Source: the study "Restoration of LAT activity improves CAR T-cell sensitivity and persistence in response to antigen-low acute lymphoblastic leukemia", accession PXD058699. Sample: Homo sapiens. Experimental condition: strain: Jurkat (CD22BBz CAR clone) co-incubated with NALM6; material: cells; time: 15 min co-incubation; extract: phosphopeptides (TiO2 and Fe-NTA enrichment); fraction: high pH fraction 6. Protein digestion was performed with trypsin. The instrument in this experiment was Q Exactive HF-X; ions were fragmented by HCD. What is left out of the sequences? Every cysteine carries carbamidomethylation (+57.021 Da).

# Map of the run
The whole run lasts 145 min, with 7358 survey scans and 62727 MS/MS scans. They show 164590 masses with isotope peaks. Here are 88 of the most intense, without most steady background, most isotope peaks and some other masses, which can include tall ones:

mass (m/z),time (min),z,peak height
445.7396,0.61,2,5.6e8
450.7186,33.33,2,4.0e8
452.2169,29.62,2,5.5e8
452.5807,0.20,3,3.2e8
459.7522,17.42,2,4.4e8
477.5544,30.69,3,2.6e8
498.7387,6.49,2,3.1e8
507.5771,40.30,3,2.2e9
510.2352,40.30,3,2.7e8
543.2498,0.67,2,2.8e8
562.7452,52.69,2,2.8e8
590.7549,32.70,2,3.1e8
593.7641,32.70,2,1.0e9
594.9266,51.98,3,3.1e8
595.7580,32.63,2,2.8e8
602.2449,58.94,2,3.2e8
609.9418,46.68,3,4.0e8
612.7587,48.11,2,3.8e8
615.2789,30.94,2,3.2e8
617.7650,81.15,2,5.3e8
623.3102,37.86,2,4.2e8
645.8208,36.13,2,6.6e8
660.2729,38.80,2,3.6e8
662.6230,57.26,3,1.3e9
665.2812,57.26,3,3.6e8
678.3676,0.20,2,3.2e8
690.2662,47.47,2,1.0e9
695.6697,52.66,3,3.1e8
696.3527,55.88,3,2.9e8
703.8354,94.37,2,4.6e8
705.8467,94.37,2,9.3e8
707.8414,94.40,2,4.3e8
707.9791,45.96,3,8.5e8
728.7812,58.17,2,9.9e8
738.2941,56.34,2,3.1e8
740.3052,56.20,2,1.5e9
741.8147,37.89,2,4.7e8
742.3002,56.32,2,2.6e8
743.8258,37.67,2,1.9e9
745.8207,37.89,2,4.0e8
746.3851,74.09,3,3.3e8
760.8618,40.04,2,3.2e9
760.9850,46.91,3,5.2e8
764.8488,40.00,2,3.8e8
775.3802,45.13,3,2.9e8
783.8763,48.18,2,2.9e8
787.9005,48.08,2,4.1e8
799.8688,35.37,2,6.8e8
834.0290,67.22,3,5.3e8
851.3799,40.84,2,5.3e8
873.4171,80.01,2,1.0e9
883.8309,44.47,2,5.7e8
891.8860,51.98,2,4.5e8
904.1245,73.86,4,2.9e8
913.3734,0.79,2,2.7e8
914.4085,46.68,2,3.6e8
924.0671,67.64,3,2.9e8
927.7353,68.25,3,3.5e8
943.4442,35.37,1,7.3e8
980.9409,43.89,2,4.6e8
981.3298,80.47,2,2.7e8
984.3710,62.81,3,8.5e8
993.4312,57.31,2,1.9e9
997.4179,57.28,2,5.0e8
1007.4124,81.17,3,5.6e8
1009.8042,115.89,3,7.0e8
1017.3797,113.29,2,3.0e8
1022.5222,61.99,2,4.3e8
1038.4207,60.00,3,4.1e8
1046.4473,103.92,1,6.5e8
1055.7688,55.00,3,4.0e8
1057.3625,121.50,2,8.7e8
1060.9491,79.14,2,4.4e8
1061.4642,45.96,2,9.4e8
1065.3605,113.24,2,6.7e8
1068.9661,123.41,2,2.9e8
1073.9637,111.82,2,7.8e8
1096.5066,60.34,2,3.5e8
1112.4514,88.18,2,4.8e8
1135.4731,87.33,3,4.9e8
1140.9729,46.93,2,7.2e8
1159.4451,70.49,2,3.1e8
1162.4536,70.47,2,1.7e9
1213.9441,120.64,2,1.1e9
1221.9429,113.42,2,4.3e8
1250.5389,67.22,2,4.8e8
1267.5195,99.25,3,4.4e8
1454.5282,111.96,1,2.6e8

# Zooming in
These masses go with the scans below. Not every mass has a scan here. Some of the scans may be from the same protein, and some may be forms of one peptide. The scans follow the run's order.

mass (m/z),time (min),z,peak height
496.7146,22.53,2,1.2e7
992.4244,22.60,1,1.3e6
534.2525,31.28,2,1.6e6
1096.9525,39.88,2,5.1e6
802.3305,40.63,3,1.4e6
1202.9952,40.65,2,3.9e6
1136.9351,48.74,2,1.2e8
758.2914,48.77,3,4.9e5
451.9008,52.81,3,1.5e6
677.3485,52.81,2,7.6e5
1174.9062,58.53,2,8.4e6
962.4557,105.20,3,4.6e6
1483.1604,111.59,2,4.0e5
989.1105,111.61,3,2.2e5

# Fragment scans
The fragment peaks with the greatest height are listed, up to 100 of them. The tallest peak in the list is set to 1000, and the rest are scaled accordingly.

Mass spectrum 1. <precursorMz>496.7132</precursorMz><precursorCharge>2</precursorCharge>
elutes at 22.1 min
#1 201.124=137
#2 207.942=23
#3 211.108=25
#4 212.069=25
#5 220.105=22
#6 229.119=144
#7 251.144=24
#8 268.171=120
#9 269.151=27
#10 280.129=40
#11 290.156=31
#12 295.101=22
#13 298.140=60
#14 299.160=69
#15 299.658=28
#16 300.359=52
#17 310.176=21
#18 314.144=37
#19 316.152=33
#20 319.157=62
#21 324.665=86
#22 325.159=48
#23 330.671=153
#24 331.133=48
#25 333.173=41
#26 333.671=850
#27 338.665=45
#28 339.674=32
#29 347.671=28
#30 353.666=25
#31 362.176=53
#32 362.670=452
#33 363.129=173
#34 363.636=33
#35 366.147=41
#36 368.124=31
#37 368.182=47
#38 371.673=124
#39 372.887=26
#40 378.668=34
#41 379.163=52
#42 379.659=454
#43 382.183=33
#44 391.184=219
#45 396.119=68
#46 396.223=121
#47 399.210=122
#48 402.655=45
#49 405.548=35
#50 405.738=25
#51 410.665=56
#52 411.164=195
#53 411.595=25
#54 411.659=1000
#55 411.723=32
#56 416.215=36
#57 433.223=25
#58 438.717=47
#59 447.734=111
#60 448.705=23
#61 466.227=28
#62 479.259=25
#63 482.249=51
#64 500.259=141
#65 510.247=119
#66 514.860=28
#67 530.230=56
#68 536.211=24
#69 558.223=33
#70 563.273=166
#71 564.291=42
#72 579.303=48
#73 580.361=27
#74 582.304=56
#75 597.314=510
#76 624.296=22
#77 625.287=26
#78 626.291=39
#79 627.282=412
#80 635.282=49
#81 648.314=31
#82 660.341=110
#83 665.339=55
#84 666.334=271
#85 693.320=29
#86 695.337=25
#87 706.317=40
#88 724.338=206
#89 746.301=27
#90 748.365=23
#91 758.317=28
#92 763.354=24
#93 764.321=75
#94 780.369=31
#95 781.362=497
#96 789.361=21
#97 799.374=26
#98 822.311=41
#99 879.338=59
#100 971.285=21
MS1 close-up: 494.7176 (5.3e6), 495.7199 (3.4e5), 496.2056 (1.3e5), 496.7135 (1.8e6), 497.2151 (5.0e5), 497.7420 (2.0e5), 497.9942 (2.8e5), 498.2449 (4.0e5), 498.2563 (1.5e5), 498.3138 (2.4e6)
Interpretation: LDS(ph)PTMSR(+6)
Confidence in the match: very high
Protein: Sodium/hydrogen exchanger 1 (SLC9A1, P19634)
Explained peaks: 201.124 [a2], 211.108 [b2-H2O], 229.119 [b2], 251.144 [y2-NH3], 268.171 [y2], 290.156 [y5-H2O²⁺], 298.140 [b3-H3PO4], 299.160 [y5²⁺], 333.671 [y6-H3PO4²⁺], 368.124 [a3], 382.183 [y3-NH3], 391.184 [y7-H3PO4²⁺], 396.119 [b3], 399.210 [y3], 482.249 [y4-H2O], 500.259 [y4], 579.303 [y5-H2O], 597.314 [y5], 627.282 [b6-H3PO4], 666.334 [y6-H3PO4], 746.301 [y6-H2O], 764.321 [y6], 781.362 [y7-H3PO4], 879.338 [y7]

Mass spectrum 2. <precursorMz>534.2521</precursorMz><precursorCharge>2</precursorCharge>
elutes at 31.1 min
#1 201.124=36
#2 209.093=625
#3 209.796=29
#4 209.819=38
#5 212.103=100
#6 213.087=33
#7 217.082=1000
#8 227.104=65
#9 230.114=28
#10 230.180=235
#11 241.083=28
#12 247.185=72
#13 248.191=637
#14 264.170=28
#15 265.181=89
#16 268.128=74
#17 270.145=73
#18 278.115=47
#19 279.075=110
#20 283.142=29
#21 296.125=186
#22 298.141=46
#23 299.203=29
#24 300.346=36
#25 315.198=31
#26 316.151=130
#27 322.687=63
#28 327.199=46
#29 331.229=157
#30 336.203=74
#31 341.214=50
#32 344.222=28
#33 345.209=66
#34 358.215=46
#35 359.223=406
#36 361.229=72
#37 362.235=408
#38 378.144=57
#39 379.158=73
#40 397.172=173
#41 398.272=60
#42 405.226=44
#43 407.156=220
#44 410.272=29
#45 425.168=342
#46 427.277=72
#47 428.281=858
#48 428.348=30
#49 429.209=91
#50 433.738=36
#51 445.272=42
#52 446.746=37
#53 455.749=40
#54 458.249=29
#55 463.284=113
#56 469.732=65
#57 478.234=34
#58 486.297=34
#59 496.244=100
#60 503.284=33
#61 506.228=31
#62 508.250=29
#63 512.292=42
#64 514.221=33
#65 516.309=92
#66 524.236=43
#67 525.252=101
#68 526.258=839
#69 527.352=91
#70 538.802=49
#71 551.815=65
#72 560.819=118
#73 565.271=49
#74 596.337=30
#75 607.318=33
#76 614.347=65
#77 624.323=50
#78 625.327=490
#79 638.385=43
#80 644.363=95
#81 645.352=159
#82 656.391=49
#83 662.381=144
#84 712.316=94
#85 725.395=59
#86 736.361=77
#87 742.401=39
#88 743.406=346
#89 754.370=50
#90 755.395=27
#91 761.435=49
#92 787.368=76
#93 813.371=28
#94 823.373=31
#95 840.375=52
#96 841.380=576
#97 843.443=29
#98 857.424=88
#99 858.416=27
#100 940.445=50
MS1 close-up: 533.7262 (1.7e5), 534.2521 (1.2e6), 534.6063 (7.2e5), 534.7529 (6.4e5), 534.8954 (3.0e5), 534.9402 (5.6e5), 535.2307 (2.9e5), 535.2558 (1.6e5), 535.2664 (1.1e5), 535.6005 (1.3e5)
Interpretation: EPSEVPT(ph)PK(+4)
Confidence in the match: very high
Protein: High mobility group protein HMG-I/HMG-Y (HMGA1, P17096)
Explained peaks: 209.093 [b2-H2O], 227.104 [b2], 230.180 [y2-H2O], 248.191 [y2], 296.125 [b3-H2O], 298.141 [int. SEV-H2O], 316.151 [int. SEV], 331.229 [y3-H3PO4], 378.144 [int. VPT(ph)], 425.168 [b4-H2O], 428.281 [y4-H3PO4], 429.209 [y3], 469.732 [y8²⁺], 508.250 [y4-H2O], 524.236 [b5-H2O], 525.252 [precursor-H2O²⁺], 526.258 [y4], 527.352 [y5-H3PO4], 607.318 [y5-H2O], 625.327 [y5], 656.391 [y6-H3PO4], 736.361 [y6-H2O], 754.370 [y6]

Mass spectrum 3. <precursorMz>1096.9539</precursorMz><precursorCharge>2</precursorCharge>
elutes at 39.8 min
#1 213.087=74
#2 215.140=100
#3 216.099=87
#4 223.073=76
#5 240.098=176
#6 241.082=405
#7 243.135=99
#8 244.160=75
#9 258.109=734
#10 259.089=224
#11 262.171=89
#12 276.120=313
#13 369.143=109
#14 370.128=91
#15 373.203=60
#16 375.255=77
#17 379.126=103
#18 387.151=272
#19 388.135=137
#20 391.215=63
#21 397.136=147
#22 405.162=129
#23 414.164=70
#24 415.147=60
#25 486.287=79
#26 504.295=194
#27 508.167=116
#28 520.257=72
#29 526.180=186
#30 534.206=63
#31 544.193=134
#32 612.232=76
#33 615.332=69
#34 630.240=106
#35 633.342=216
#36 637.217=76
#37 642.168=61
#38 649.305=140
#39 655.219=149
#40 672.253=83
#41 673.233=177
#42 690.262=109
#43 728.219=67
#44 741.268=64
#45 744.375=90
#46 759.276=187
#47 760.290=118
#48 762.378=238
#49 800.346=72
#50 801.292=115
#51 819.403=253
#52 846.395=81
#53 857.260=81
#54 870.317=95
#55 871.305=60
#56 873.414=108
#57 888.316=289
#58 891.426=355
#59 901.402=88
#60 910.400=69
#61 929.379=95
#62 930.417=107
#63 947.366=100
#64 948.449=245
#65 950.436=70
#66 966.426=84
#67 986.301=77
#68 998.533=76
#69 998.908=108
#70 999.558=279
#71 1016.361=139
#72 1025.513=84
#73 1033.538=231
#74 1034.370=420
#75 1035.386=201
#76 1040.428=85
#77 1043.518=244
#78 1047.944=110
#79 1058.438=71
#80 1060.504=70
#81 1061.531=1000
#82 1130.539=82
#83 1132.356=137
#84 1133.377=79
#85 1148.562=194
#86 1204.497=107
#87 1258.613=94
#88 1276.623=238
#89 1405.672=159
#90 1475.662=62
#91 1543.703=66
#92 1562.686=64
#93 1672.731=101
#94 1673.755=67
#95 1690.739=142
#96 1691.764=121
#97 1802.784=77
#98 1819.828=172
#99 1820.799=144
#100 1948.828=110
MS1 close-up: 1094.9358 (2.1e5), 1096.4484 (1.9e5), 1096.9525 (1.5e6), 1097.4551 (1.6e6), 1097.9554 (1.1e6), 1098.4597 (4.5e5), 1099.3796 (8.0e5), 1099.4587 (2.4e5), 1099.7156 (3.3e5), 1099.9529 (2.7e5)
Interpretation: LEK(+4)EEEEGISQES(ph)SEEEQ
Confidence in the match: moderate
Alternative assignments: LEK(+4)EEEEGISQESS(ph)EEEQ [very low]
Positional isomers that this scan does not fully resolve.
Protein: High mobility group protein HMG-I/HMG-Y (HMGA1, P17096)
Explained peaks for the first candidate: 215.140 [a2], 216.099 [int. SQ], 243.135 [b2], 244.160 [int. EK(+4)-H2O], 258.109 [y2-H2O], 259.089 [y2-NH3], 262.171 [int. EK(+4)], 276.120 [y2], 373.203 [int. EK(+4)E-H2O], 375.255 [b3], 387.151 [y3-H2O], 388.135 [y3-NH3], 391.215 [int. EK(+4)E], 405.162 [y3], 486.287 [b4-H2O], 504.295 [b4], 520.257 [int. EK(+4)EE], 534.206 [y4], 615.332 [b5-H2O], 633.342 [b5], 690.262 [y6-H3PO4], 744.375 [b6-H2O], 762.378 [b6], 873.414 [b7-H2O], 891.426 [b7], 910.400 [b16-H3PO4²⁺], 947.366 [y8-H3PO4], 948.449 [b8], 1033.538 [a9], 1043.518 [b9-H2O], 1061.531 [b9], 1148.562 [b10], 1204.497 [y11-H3PO4], 1258.613 [b11-H2O], 1276.623 [b11], 1405.672 [b12], 1948.828 [b17-H3PO4]

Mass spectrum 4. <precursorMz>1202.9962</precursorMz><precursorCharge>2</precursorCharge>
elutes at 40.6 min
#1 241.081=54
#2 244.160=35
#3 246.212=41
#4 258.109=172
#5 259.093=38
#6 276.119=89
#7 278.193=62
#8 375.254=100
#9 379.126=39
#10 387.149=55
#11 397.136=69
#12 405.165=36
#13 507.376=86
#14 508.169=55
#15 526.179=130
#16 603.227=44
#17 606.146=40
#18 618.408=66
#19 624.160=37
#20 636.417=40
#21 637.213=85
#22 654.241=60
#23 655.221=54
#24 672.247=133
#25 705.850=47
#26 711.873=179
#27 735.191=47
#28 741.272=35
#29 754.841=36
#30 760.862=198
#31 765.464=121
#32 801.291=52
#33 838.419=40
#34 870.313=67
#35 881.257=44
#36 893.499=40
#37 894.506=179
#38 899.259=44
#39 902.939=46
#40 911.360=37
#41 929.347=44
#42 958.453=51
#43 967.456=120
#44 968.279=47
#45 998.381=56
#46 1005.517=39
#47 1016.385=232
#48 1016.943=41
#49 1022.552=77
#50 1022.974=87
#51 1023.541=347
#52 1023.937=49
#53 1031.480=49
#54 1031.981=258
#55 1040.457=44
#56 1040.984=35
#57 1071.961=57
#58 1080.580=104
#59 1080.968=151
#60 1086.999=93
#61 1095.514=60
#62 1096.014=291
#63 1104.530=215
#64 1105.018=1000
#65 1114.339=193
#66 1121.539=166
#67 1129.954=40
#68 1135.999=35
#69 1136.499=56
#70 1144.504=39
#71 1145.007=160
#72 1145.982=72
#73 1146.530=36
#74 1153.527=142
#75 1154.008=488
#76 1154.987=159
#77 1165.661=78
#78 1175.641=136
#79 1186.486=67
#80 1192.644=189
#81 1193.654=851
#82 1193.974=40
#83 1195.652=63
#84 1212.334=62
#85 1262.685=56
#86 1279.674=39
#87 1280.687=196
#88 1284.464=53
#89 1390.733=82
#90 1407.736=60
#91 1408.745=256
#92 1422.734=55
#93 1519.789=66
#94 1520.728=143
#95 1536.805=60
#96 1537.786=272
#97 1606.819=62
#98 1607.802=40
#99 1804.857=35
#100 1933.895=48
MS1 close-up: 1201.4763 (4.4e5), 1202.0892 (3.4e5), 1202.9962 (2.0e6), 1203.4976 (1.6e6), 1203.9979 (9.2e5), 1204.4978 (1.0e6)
Interpretation: K(+4)LEK(+4)EEEEGISQES(ph)S(ph)EEEQ
Confidence in the match: very high
Protein: High mobility group protein HMG-I/HMG-Y (HMGA1, P17096)
Explained peaks: 246.212 [b2], 258.109 [y2-H2O], 259.093 [y2-NH3], 276.119 [y2], 375.254 [b3], 387.149 [y3-H2O], 405.165 [y3], 507.376 [b4], 603.227 [y5-H3PO4], 618.408 [b5-H2O], 636.417 [b5], 765.464 [b6], 894.506 [b7], 899.259 [y7-H3PO4], 1023.541 [b8], 1080.580 [b9], 1080.968 [b18-H3PO4²⁺], 1129.954 [b18²⁺], 1154.008 [precursor-H3PO4²⁺], 1165.661 [a10], 1175.641 [b10-H2O], 1193.654 [b10], 1193.974 [precursor-H2O²⁺], 1212.334 [y9], 1262.685 [b11-H2O], 1280.687 [b11], 1284.464 [y11-H3PO4], 1390.733 [b12-H2O], 1408.745 [b12], 1519.789 [b13-H2O], 1537.786 [b13], 1606.819 [b14-H3PO4]

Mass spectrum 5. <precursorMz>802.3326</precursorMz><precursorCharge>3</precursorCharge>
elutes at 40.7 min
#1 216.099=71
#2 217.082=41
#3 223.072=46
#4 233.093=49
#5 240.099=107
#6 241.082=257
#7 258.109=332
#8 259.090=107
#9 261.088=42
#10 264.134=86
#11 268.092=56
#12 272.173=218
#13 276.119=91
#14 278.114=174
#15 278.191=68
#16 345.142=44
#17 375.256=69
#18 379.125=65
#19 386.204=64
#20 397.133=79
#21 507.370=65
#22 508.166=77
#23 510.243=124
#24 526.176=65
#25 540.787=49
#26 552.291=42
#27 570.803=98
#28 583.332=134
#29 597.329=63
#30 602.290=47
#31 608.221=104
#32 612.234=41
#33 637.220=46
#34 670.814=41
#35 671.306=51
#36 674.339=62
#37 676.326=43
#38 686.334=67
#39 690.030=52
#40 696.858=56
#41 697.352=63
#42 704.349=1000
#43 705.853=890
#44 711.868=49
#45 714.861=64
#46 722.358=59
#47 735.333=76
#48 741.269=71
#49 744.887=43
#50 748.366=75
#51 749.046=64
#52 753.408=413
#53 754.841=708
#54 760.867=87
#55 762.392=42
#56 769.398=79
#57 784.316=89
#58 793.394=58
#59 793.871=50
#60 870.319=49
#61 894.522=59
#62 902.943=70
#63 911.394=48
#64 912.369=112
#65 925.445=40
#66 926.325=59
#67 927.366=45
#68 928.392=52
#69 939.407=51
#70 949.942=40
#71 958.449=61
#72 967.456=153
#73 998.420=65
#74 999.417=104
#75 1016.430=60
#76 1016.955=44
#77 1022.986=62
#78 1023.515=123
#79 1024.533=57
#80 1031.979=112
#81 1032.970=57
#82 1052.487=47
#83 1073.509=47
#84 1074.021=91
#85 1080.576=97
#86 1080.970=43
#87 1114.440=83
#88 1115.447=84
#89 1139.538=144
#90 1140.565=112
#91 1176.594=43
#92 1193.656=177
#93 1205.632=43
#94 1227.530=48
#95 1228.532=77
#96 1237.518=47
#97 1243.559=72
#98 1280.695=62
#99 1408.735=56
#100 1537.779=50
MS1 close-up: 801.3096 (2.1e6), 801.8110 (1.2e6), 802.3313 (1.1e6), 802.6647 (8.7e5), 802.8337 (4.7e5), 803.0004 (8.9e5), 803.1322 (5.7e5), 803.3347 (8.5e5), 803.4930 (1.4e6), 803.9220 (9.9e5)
The same neutral mass as scan 4, at another charge and at about the same time. The peaks in common include that scan's b3, b4, b9, b10, b11, b12, b13 and y2.
Interpretation: K(+4)LEK(+4)EEEEGISQES(ph)S(ph)EEEQ
Confidence in the match: high
Protein: High mobility group protein HMG-I/HMG-Y (HMGA1, P17096)
Explained peaks: 258.109 [y2-H2O], 259.090 [y2-NH3], 276.119 [y2], 375.256 [b3], 507.370 [b4], 540.787 [b9²⁺], 597.329 [b10²⁺], 769.398 [b13²⁺], 1016.430 [b17-H3PO4²⁺], 1080.576 [b9], 1080.970 [b18-H3PO4²⁺], 1193.656 [b10], 1280.695 [b11], 1408.735 [b12], 1537.779 [b13]

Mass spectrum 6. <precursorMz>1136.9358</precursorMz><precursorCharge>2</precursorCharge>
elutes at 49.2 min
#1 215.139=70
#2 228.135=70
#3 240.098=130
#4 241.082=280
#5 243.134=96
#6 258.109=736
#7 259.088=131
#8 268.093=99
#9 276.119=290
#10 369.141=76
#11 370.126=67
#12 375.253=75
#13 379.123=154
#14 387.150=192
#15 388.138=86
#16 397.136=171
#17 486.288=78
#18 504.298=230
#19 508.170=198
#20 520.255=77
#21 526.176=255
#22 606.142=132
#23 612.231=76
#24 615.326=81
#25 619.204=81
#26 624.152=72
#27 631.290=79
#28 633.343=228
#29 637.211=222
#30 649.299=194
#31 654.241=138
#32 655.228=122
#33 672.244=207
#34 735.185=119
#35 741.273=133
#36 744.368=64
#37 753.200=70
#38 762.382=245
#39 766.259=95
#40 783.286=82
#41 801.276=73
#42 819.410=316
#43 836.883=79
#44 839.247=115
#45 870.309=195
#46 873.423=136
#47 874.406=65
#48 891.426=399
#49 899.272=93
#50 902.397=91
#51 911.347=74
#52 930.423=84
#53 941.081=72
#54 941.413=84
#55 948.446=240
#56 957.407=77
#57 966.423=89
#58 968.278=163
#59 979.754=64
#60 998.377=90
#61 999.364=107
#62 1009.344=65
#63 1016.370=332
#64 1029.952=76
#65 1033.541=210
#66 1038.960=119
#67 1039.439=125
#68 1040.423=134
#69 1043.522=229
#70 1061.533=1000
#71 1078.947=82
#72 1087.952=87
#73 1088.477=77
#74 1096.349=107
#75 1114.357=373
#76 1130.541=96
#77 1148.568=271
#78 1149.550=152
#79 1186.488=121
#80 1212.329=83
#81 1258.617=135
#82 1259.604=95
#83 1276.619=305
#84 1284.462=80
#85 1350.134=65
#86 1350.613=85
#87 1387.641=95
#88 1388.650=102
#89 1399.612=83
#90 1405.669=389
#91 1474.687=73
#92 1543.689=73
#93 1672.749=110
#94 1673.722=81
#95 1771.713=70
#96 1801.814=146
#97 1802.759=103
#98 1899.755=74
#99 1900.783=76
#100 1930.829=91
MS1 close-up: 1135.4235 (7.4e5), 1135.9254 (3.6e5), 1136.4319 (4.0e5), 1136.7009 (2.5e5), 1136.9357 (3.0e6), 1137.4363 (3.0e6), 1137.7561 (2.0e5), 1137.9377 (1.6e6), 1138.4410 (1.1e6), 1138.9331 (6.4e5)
Relative to scan 5, this peptide measures about 132.12 Da lighter. Recurring here: that scan's y2. Shifted by that mass: that scan's b3 to 243.134 (b2 here), b4 to 375.253 (b3 here), b9 to 948.446 (b8 here), b10 to 1061.533 (b9 here), b11 to 1148.568 (b10 here).
Interpretation: LEK(+4)EEEEGISQES(ph)S(ph)EEEQ
Confidence in the match: very high
Protein: High mobility group protein HMG-I/HMG-Y (HMGA1, P17096)
Explained peaks: 215.139 [a2], 243.134 [b2], 258.109 [y2-H2O], 259.088 [y2-NH3], 276.119 [y2], 375.253 [b3], 387.150 [y3-H2O], 388.138 [y3-NH3], 486.288 [b4-H2O], 504.298 [b4], 520.255 [int. EK(+4)EE], 615.326 [b5-H2O], 633.343 [b5], 744.368 [b6-H2O], 762.382 [b6], 873.423 [b7-H2O], 874.406 [b7-NH3], 891.426 [b7], 899.272 [y7-H3PO4], 930.423 [b8-H2O], 948.446 [b8], 999.364 [b16²⁺], 1033.541 [a9], 1043.522 [b9-H2O], 1061.533 [b9], 1087.952 [precursor-H3PO4²⁺], 1114.357 [y9-H3PO4], 1130.541 [b10-H2O], 1148.568 [b10], 1212.329 [y9], 1258.617 [b11-H2O], 1259.604 [b11-NH3], 1276.619 [b11], 1284.462 [y11-H3PO4], 1387.641 [b12-H2O], 1388.650 [b12-NH3], 1405.669 [b12], 1474.687 [b13-H3PO4], 1899.755 [b16-H3PO4]

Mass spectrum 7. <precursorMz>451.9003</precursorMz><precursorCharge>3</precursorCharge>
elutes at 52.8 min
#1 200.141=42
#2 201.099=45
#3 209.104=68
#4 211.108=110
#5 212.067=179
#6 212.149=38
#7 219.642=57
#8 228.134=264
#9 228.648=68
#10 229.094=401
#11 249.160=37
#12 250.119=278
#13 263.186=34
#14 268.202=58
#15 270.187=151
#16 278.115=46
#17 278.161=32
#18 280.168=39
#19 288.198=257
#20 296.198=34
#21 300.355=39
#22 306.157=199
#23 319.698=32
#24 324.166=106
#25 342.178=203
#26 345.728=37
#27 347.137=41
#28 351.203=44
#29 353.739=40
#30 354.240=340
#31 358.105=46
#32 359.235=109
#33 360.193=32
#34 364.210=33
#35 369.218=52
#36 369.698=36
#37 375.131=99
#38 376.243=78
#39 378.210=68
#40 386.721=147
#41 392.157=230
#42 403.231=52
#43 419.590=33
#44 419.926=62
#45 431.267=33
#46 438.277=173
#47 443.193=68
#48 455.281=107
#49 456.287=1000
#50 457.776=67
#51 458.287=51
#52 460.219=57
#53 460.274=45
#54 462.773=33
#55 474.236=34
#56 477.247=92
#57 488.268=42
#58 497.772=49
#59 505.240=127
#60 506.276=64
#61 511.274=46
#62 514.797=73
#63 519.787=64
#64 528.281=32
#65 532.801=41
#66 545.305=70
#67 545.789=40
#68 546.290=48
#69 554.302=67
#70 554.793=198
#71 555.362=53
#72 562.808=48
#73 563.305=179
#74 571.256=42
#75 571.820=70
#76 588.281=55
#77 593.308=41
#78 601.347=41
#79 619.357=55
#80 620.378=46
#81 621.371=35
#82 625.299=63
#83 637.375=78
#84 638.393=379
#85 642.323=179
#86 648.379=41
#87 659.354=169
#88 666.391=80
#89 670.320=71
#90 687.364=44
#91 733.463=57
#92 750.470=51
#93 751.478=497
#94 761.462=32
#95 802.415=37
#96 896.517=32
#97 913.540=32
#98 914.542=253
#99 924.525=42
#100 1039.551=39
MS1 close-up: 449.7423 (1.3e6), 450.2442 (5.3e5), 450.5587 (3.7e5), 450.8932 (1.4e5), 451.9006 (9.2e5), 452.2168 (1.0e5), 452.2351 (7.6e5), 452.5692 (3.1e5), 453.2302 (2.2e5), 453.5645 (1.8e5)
Interpretation: INNYLT(ph)VPAHK(+4)
Confidence in the match: very high
Protein: Sodium/hydrogen exchanger 1 (SLC9A1, P19634)
Explained peaks: 200.141 [a2], 211.108 [b2-NH3], 228.134 [b2], 228.648 [y4²⁺], 270.187 [y2-H2O], 288.198 [y2], 306.157 [int. PAH], 319.698 [y6-H3PO4²⁺], 324.166 [b3-H2O], 342.178 [b3], 359.235 [y3], 376.243 [y7-H3PO4²⁺], 392.157 [int. NNY], 438.277 [y4-H2O], 456.287 [y4], 457.776 [y8-H3PO4²⁺], 477.247 [a4], 505.240 [b4], 514.797 [y9-H3PO4²⁺], 571.820 [y10-H3PO4²⁺], 638.393 [y6-H3PO4], 751.478 [y7-H3PO4], 914.542 [y8-H3PO4]

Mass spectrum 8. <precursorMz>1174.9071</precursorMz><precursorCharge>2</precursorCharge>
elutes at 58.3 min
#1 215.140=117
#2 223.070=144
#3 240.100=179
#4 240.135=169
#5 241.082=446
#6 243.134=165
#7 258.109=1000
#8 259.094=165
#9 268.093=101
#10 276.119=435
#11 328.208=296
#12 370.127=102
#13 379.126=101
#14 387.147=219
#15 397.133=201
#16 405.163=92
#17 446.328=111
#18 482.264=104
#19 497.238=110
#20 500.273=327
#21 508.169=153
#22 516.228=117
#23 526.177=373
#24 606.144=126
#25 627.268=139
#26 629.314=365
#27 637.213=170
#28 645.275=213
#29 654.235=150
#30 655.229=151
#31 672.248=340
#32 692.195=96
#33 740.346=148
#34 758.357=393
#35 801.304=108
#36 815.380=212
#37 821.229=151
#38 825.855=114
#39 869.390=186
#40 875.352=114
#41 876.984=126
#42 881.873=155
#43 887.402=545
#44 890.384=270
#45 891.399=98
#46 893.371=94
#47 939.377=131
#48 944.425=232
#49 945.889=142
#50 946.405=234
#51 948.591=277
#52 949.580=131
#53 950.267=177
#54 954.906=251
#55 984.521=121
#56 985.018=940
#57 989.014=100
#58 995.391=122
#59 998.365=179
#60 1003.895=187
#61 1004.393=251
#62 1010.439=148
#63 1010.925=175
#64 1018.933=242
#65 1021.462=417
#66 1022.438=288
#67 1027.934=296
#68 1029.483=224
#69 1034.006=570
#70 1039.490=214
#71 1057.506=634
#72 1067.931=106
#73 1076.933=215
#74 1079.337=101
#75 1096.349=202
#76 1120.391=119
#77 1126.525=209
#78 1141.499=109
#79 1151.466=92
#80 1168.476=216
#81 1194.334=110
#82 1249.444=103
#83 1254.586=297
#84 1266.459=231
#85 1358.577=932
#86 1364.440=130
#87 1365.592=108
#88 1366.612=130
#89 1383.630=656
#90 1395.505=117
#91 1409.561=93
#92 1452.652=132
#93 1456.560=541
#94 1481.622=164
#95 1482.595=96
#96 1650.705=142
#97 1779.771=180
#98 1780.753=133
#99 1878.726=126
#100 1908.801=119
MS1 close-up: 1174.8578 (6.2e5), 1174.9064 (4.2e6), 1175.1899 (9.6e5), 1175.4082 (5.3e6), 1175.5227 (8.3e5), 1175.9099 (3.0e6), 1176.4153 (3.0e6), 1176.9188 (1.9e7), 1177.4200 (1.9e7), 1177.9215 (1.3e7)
Interpretation: LEKEEEEGIS(ph)QES(ph)S(ph)EEEQ
Confidence in the match: very high
Protein: High mobility group protein HMG-I/HMG-Y (HMGA1, P17096)
Explained peaks: 215.140 [a2], 243.134 [b2], 258.109 [y2-H2O], 259.094 [y2-NH3], 276.119 [y2], 405.163 [y3], 482.264 [b4-H2O], 500.273 [b4], 516.228 [int. EKEE], 629.314 [b5], 740.346 [b6-H2O], 758.357 [b6], 869.390 [b7-H2O], 887.402 [b7], 944.425 [b8], 1039.490 [b9-H2O], 1057.506 [b9], 1126.525 [b10-H3PO4], 1194.334 [y9-H3PO4], 1254.586 [b11-H3PO4], 1364.440 [y11-H3PO4], 1383.630 [b12-H3PO4]

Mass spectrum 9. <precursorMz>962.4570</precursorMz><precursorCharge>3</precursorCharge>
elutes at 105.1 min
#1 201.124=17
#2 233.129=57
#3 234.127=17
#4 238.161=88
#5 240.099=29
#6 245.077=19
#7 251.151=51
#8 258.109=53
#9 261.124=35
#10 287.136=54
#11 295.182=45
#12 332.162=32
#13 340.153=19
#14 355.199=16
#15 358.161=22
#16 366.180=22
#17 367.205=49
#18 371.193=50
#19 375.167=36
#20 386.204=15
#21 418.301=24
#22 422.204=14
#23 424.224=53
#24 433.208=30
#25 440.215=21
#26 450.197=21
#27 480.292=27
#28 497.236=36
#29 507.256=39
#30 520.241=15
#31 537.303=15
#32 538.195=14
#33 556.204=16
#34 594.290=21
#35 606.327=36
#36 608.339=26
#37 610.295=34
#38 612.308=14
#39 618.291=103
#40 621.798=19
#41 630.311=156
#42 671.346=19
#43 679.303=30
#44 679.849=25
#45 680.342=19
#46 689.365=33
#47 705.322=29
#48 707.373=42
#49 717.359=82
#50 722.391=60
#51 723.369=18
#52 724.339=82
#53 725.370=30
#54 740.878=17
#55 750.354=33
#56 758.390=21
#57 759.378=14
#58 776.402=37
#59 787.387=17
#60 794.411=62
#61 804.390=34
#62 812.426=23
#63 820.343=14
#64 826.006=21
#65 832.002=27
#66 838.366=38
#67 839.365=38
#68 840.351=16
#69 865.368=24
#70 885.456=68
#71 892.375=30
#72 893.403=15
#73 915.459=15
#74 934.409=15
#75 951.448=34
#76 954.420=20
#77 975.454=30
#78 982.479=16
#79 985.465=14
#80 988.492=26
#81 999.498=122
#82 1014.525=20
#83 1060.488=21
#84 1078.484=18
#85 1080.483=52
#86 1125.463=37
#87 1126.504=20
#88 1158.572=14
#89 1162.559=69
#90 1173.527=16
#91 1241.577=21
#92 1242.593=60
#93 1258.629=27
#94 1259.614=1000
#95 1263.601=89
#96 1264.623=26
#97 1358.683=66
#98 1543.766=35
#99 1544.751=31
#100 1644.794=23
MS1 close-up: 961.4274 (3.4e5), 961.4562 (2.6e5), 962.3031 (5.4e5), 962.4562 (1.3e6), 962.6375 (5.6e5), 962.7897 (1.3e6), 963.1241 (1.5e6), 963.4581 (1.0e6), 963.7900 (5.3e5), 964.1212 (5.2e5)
Interpretation: TSS(ph)ISGPLSPAYTGQVPYNYNQLEGR(+6)
Confidence in the match: low
Alternative assignments: TS(ph)SISGPLSPAYTGQVPYNYNQLEGR(+6) [very low]; T(ph)SSISGPLSPAYTGQVPYNYNQLEGR(+6) [very low]; TSSIS(ph)GPLSPAYTGQVPYNYNQLEGR(+6) [very low]
Positional isomers that this scan does not fully resolve.
Protein: Isoform 2 of Spectrin beta chain, non-erythrocytic 1 (SPTBN1, Q01082-3)
Explained peaks for the first candidate: 201.124 [int. IS], 233.129 [int. PY-CO], 238.161 [y2], 258.109 [b3-H3PO4], 261.124 [int. PY], 287.136 [int. TGQ], 332.162 [int. PAY], 355.199 [int. ISGP], 367.205 [y3], 371.193 [b4-H3PO4], 375.167 [int. PYN], 386.204 [int. TGQV], 433.208 [int. PAYT], 450.197 [int. YTGQ], 480.292 [y4], 538.195 [b5-H2O], 556.204 [b5], 618.291 [int. PAYTGQ], 621.798 [y10-NH3²⁺], 630.311 [y10²⁺], 679.849 [y11²⁺], 722.391 [y6], 885.456 [y7], 892.375 [b9-H2O], 982.479 [y8-NH3], 988.492 [y17²⁺], 999.498 [y8], 1078.484 [b11], 1162.559 [y9], 1242.593 [y10-NH3], 1259.614 [y10], 1358.683 [y11], 1543.766 [y13]

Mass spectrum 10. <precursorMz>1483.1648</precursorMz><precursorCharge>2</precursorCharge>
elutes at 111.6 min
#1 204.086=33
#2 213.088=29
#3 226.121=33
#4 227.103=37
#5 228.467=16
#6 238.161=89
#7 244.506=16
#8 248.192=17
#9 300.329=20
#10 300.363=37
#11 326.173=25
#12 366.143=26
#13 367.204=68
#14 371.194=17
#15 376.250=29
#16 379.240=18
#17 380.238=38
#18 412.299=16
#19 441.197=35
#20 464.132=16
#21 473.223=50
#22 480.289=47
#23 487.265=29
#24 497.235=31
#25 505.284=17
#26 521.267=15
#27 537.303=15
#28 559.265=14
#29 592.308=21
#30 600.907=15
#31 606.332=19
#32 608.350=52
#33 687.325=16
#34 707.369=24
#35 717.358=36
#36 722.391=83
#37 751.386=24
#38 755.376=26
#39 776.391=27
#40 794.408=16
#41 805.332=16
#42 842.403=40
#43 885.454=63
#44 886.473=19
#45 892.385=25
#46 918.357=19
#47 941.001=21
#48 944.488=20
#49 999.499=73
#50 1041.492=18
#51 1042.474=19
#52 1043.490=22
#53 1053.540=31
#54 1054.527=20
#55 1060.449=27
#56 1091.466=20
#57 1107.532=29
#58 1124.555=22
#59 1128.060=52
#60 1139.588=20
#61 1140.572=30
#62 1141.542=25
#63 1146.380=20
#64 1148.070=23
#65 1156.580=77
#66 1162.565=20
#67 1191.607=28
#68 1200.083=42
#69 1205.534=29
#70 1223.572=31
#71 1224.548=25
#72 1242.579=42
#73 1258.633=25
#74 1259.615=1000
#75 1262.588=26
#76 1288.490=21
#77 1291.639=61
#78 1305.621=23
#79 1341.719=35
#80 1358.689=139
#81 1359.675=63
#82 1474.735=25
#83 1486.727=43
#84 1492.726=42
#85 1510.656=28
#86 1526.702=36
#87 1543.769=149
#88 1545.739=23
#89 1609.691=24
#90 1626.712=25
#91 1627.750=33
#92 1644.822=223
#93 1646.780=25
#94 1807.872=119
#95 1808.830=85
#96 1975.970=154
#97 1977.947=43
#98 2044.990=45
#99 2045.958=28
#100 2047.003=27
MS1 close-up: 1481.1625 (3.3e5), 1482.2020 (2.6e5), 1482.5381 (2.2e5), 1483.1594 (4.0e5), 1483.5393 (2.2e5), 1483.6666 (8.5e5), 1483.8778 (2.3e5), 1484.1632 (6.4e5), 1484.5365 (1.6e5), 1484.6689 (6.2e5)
Interpretation: TS(ph)SISGPLS(ph)PAYTGQVPYNYNQLEGR(+6)
Confidence in the match: very low
Alternative assignments: TSS(ph)ISGPLS(ph)PAYTGQVPYNYNQLEGR(+6) [very low]; T(ph)SSISGPLS(ph)PAYTGQVPYNYNQLEGR(+6) [very low]; TSSIS(ph)GPLS(ph)PAYTGQVPYNYNQLEGR(+6) [very low]
Positional isomers that this scan does not fully resolve.
Protein: Isoform 2 of Spectrin beta chain, non-erythrocytic 1 (SPTBN1, Q01082-3)
Explained peaks for the first candidate: 238.161 [y2], 367.204 [y3], 371.194 [b4-H3PO4], 480.289 [y4], 608.350 [y5], 722.391 [y6], 885.454 [y7], 892.385 [b9-H3PO4], 999.499 [y8], 1128.060 [y20-H3PO4²⁺], 1156.580 [y21-H3PO4²⁺], 1162.565 [y9], 1200.083 [y22-H3PO4²⁺], 1242.579 [y10-NH3], 1259.615 [y10], 1305.621 [y23²⁺], 1358.689 [y11], 1486.727 [y12], 1543.769 [y13], 1644.822 [y14], 1807.872 [y15], 1975.970 [y17], 2044.990 [y18-H3PO4]

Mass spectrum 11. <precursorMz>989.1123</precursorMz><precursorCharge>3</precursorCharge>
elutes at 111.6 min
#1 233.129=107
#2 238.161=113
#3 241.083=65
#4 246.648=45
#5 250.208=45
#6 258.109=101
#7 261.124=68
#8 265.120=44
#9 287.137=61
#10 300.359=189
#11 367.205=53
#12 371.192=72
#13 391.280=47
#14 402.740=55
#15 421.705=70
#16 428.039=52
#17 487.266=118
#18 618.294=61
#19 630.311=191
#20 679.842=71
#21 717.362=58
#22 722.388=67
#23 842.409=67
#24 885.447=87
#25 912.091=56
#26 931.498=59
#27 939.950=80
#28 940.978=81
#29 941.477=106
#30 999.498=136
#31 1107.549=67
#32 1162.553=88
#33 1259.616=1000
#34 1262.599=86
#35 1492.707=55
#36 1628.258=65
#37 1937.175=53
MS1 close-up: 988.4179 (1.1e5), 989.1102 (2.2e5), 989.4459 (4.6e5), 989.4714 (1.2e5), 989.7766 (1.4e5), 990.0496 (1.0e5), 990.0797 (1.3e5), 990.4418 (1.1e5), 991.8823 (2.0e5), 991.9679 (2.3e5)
Interpretation: TS(ph)SISGPLS(ph)PAYTGQVPYNYNQLEGR(+6)
Confidence in the match: very low
Alternative assignments: TSS(ph)ISGPLS(ph)PAYTGQVPYNYNQLEGR(+6) [very low]; TSSIS(ph)GPLS(ph)PAYTGQVPYNYNQLEGR(+6) [very low]; T(ph)SSISGPLS(ph)PAYTGQVPYNYNQLEGR(+6) [very low]
Positional isomers that this scan does not fully resolve.
Protein: Isoform 2 of Spectrin beta chain, non-erythrocytic 1 (SPTBN1, Q01082-3), if the peptide is right
Explained peaks for the first candidate: 233.129 [int. PY-CO], 238.161 [y2], 258.109 [b3-H3PO4], 261.124 [int. PY], 265.120 [int. YT], 287.137 [int. TGQ], 367.205 [y3], 371.192 [b4-H3PO4], 630.311 [y10²⁺], 679.842 [y11²⁺], 722.388 [y6], 885.447 [y7], 939.950 [y16²⁺], 999.498 [y8], 1162.553 [y9], 1259.616 [y10]

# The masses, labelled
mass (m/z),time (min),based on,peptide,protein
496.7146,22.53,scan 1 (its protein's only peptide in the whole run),LDS(ph)PTMSR(+6),SLC9A1 (rests on one peptide)
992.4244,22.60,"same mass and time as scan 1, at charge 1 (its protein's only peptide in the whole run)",LDS(ph)PTMSR(+6),SLC9A1 (rests on one peptide)
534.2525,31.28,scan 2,EPSEVPT(ph)PK(+4),HMGA1
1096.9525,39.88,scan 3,LEK(+4)EEEEGISQES(ph)SEEEQ (site uncertain),HMGA1
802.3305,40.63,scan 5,K(+4)LEK(+4)EEEEGISQES(ph)S(ph)EEEQ,HMGA1
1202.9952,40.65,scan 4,K(+4)LEK(+4)EEEEGISQES(ph)S(ph)EEEQ,HMGA1
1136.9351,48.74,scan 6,LEK(+4)EEEEGISQES(ph)S(ph)EEEQ,HMGA1
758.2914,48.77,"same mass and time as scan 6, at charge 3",LEK(+4)EEEEGISQES(ph)S(ph)EEEQ,HMGA1
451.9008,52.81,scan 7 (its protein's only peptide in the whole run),INNYLT(ph)VPAHK(+4),SLC9A1 (rests on one peptide)
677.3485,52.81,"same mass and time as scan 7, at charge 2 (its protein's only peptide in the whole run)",INNYLT(ph)VPAHK(+4),SLC9A1 (rests on one peptide)
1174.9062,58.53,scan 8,LEKEEEEGIS(ph)QES(ph)S(ph)EEEQ,HMGA1
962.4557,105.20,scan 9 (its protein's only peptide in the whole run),TSS(ph)ISGPLSPAYTGQVPYNYNQLEGR(+6) (site uncertain),SPTBN1 (rests on one peptide)
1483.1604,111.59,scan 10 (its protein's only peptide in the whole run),TS(ph)SISGPLS(ph)PAYTGQVPYNYNQLEGR(+6) (site uncertain),SPTBN1 (rests on one peptide)
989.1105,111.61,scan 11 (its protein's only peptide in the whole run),TS(ph)SISGPLS(ph)PAYTGQVPYNYNQLEGR(+6) (only a guess),"SPTBN1, if the peptide is right (rests on one peptide)"

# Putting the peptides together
- Scans 1 and 7: 2 peptides of Sodium/hydrogen exchanger 1 (SLC9A1, P19634). These scans cover residues 680-698 of its 815 residues.
- Scans 2, 3, 4, 5, 6 and 8: 3 peptides of High mobility group protein HMG-I/HMG-Y (HMGA1, P17096). These scans cover residues 47-55 and 89-107 of its 107 residues.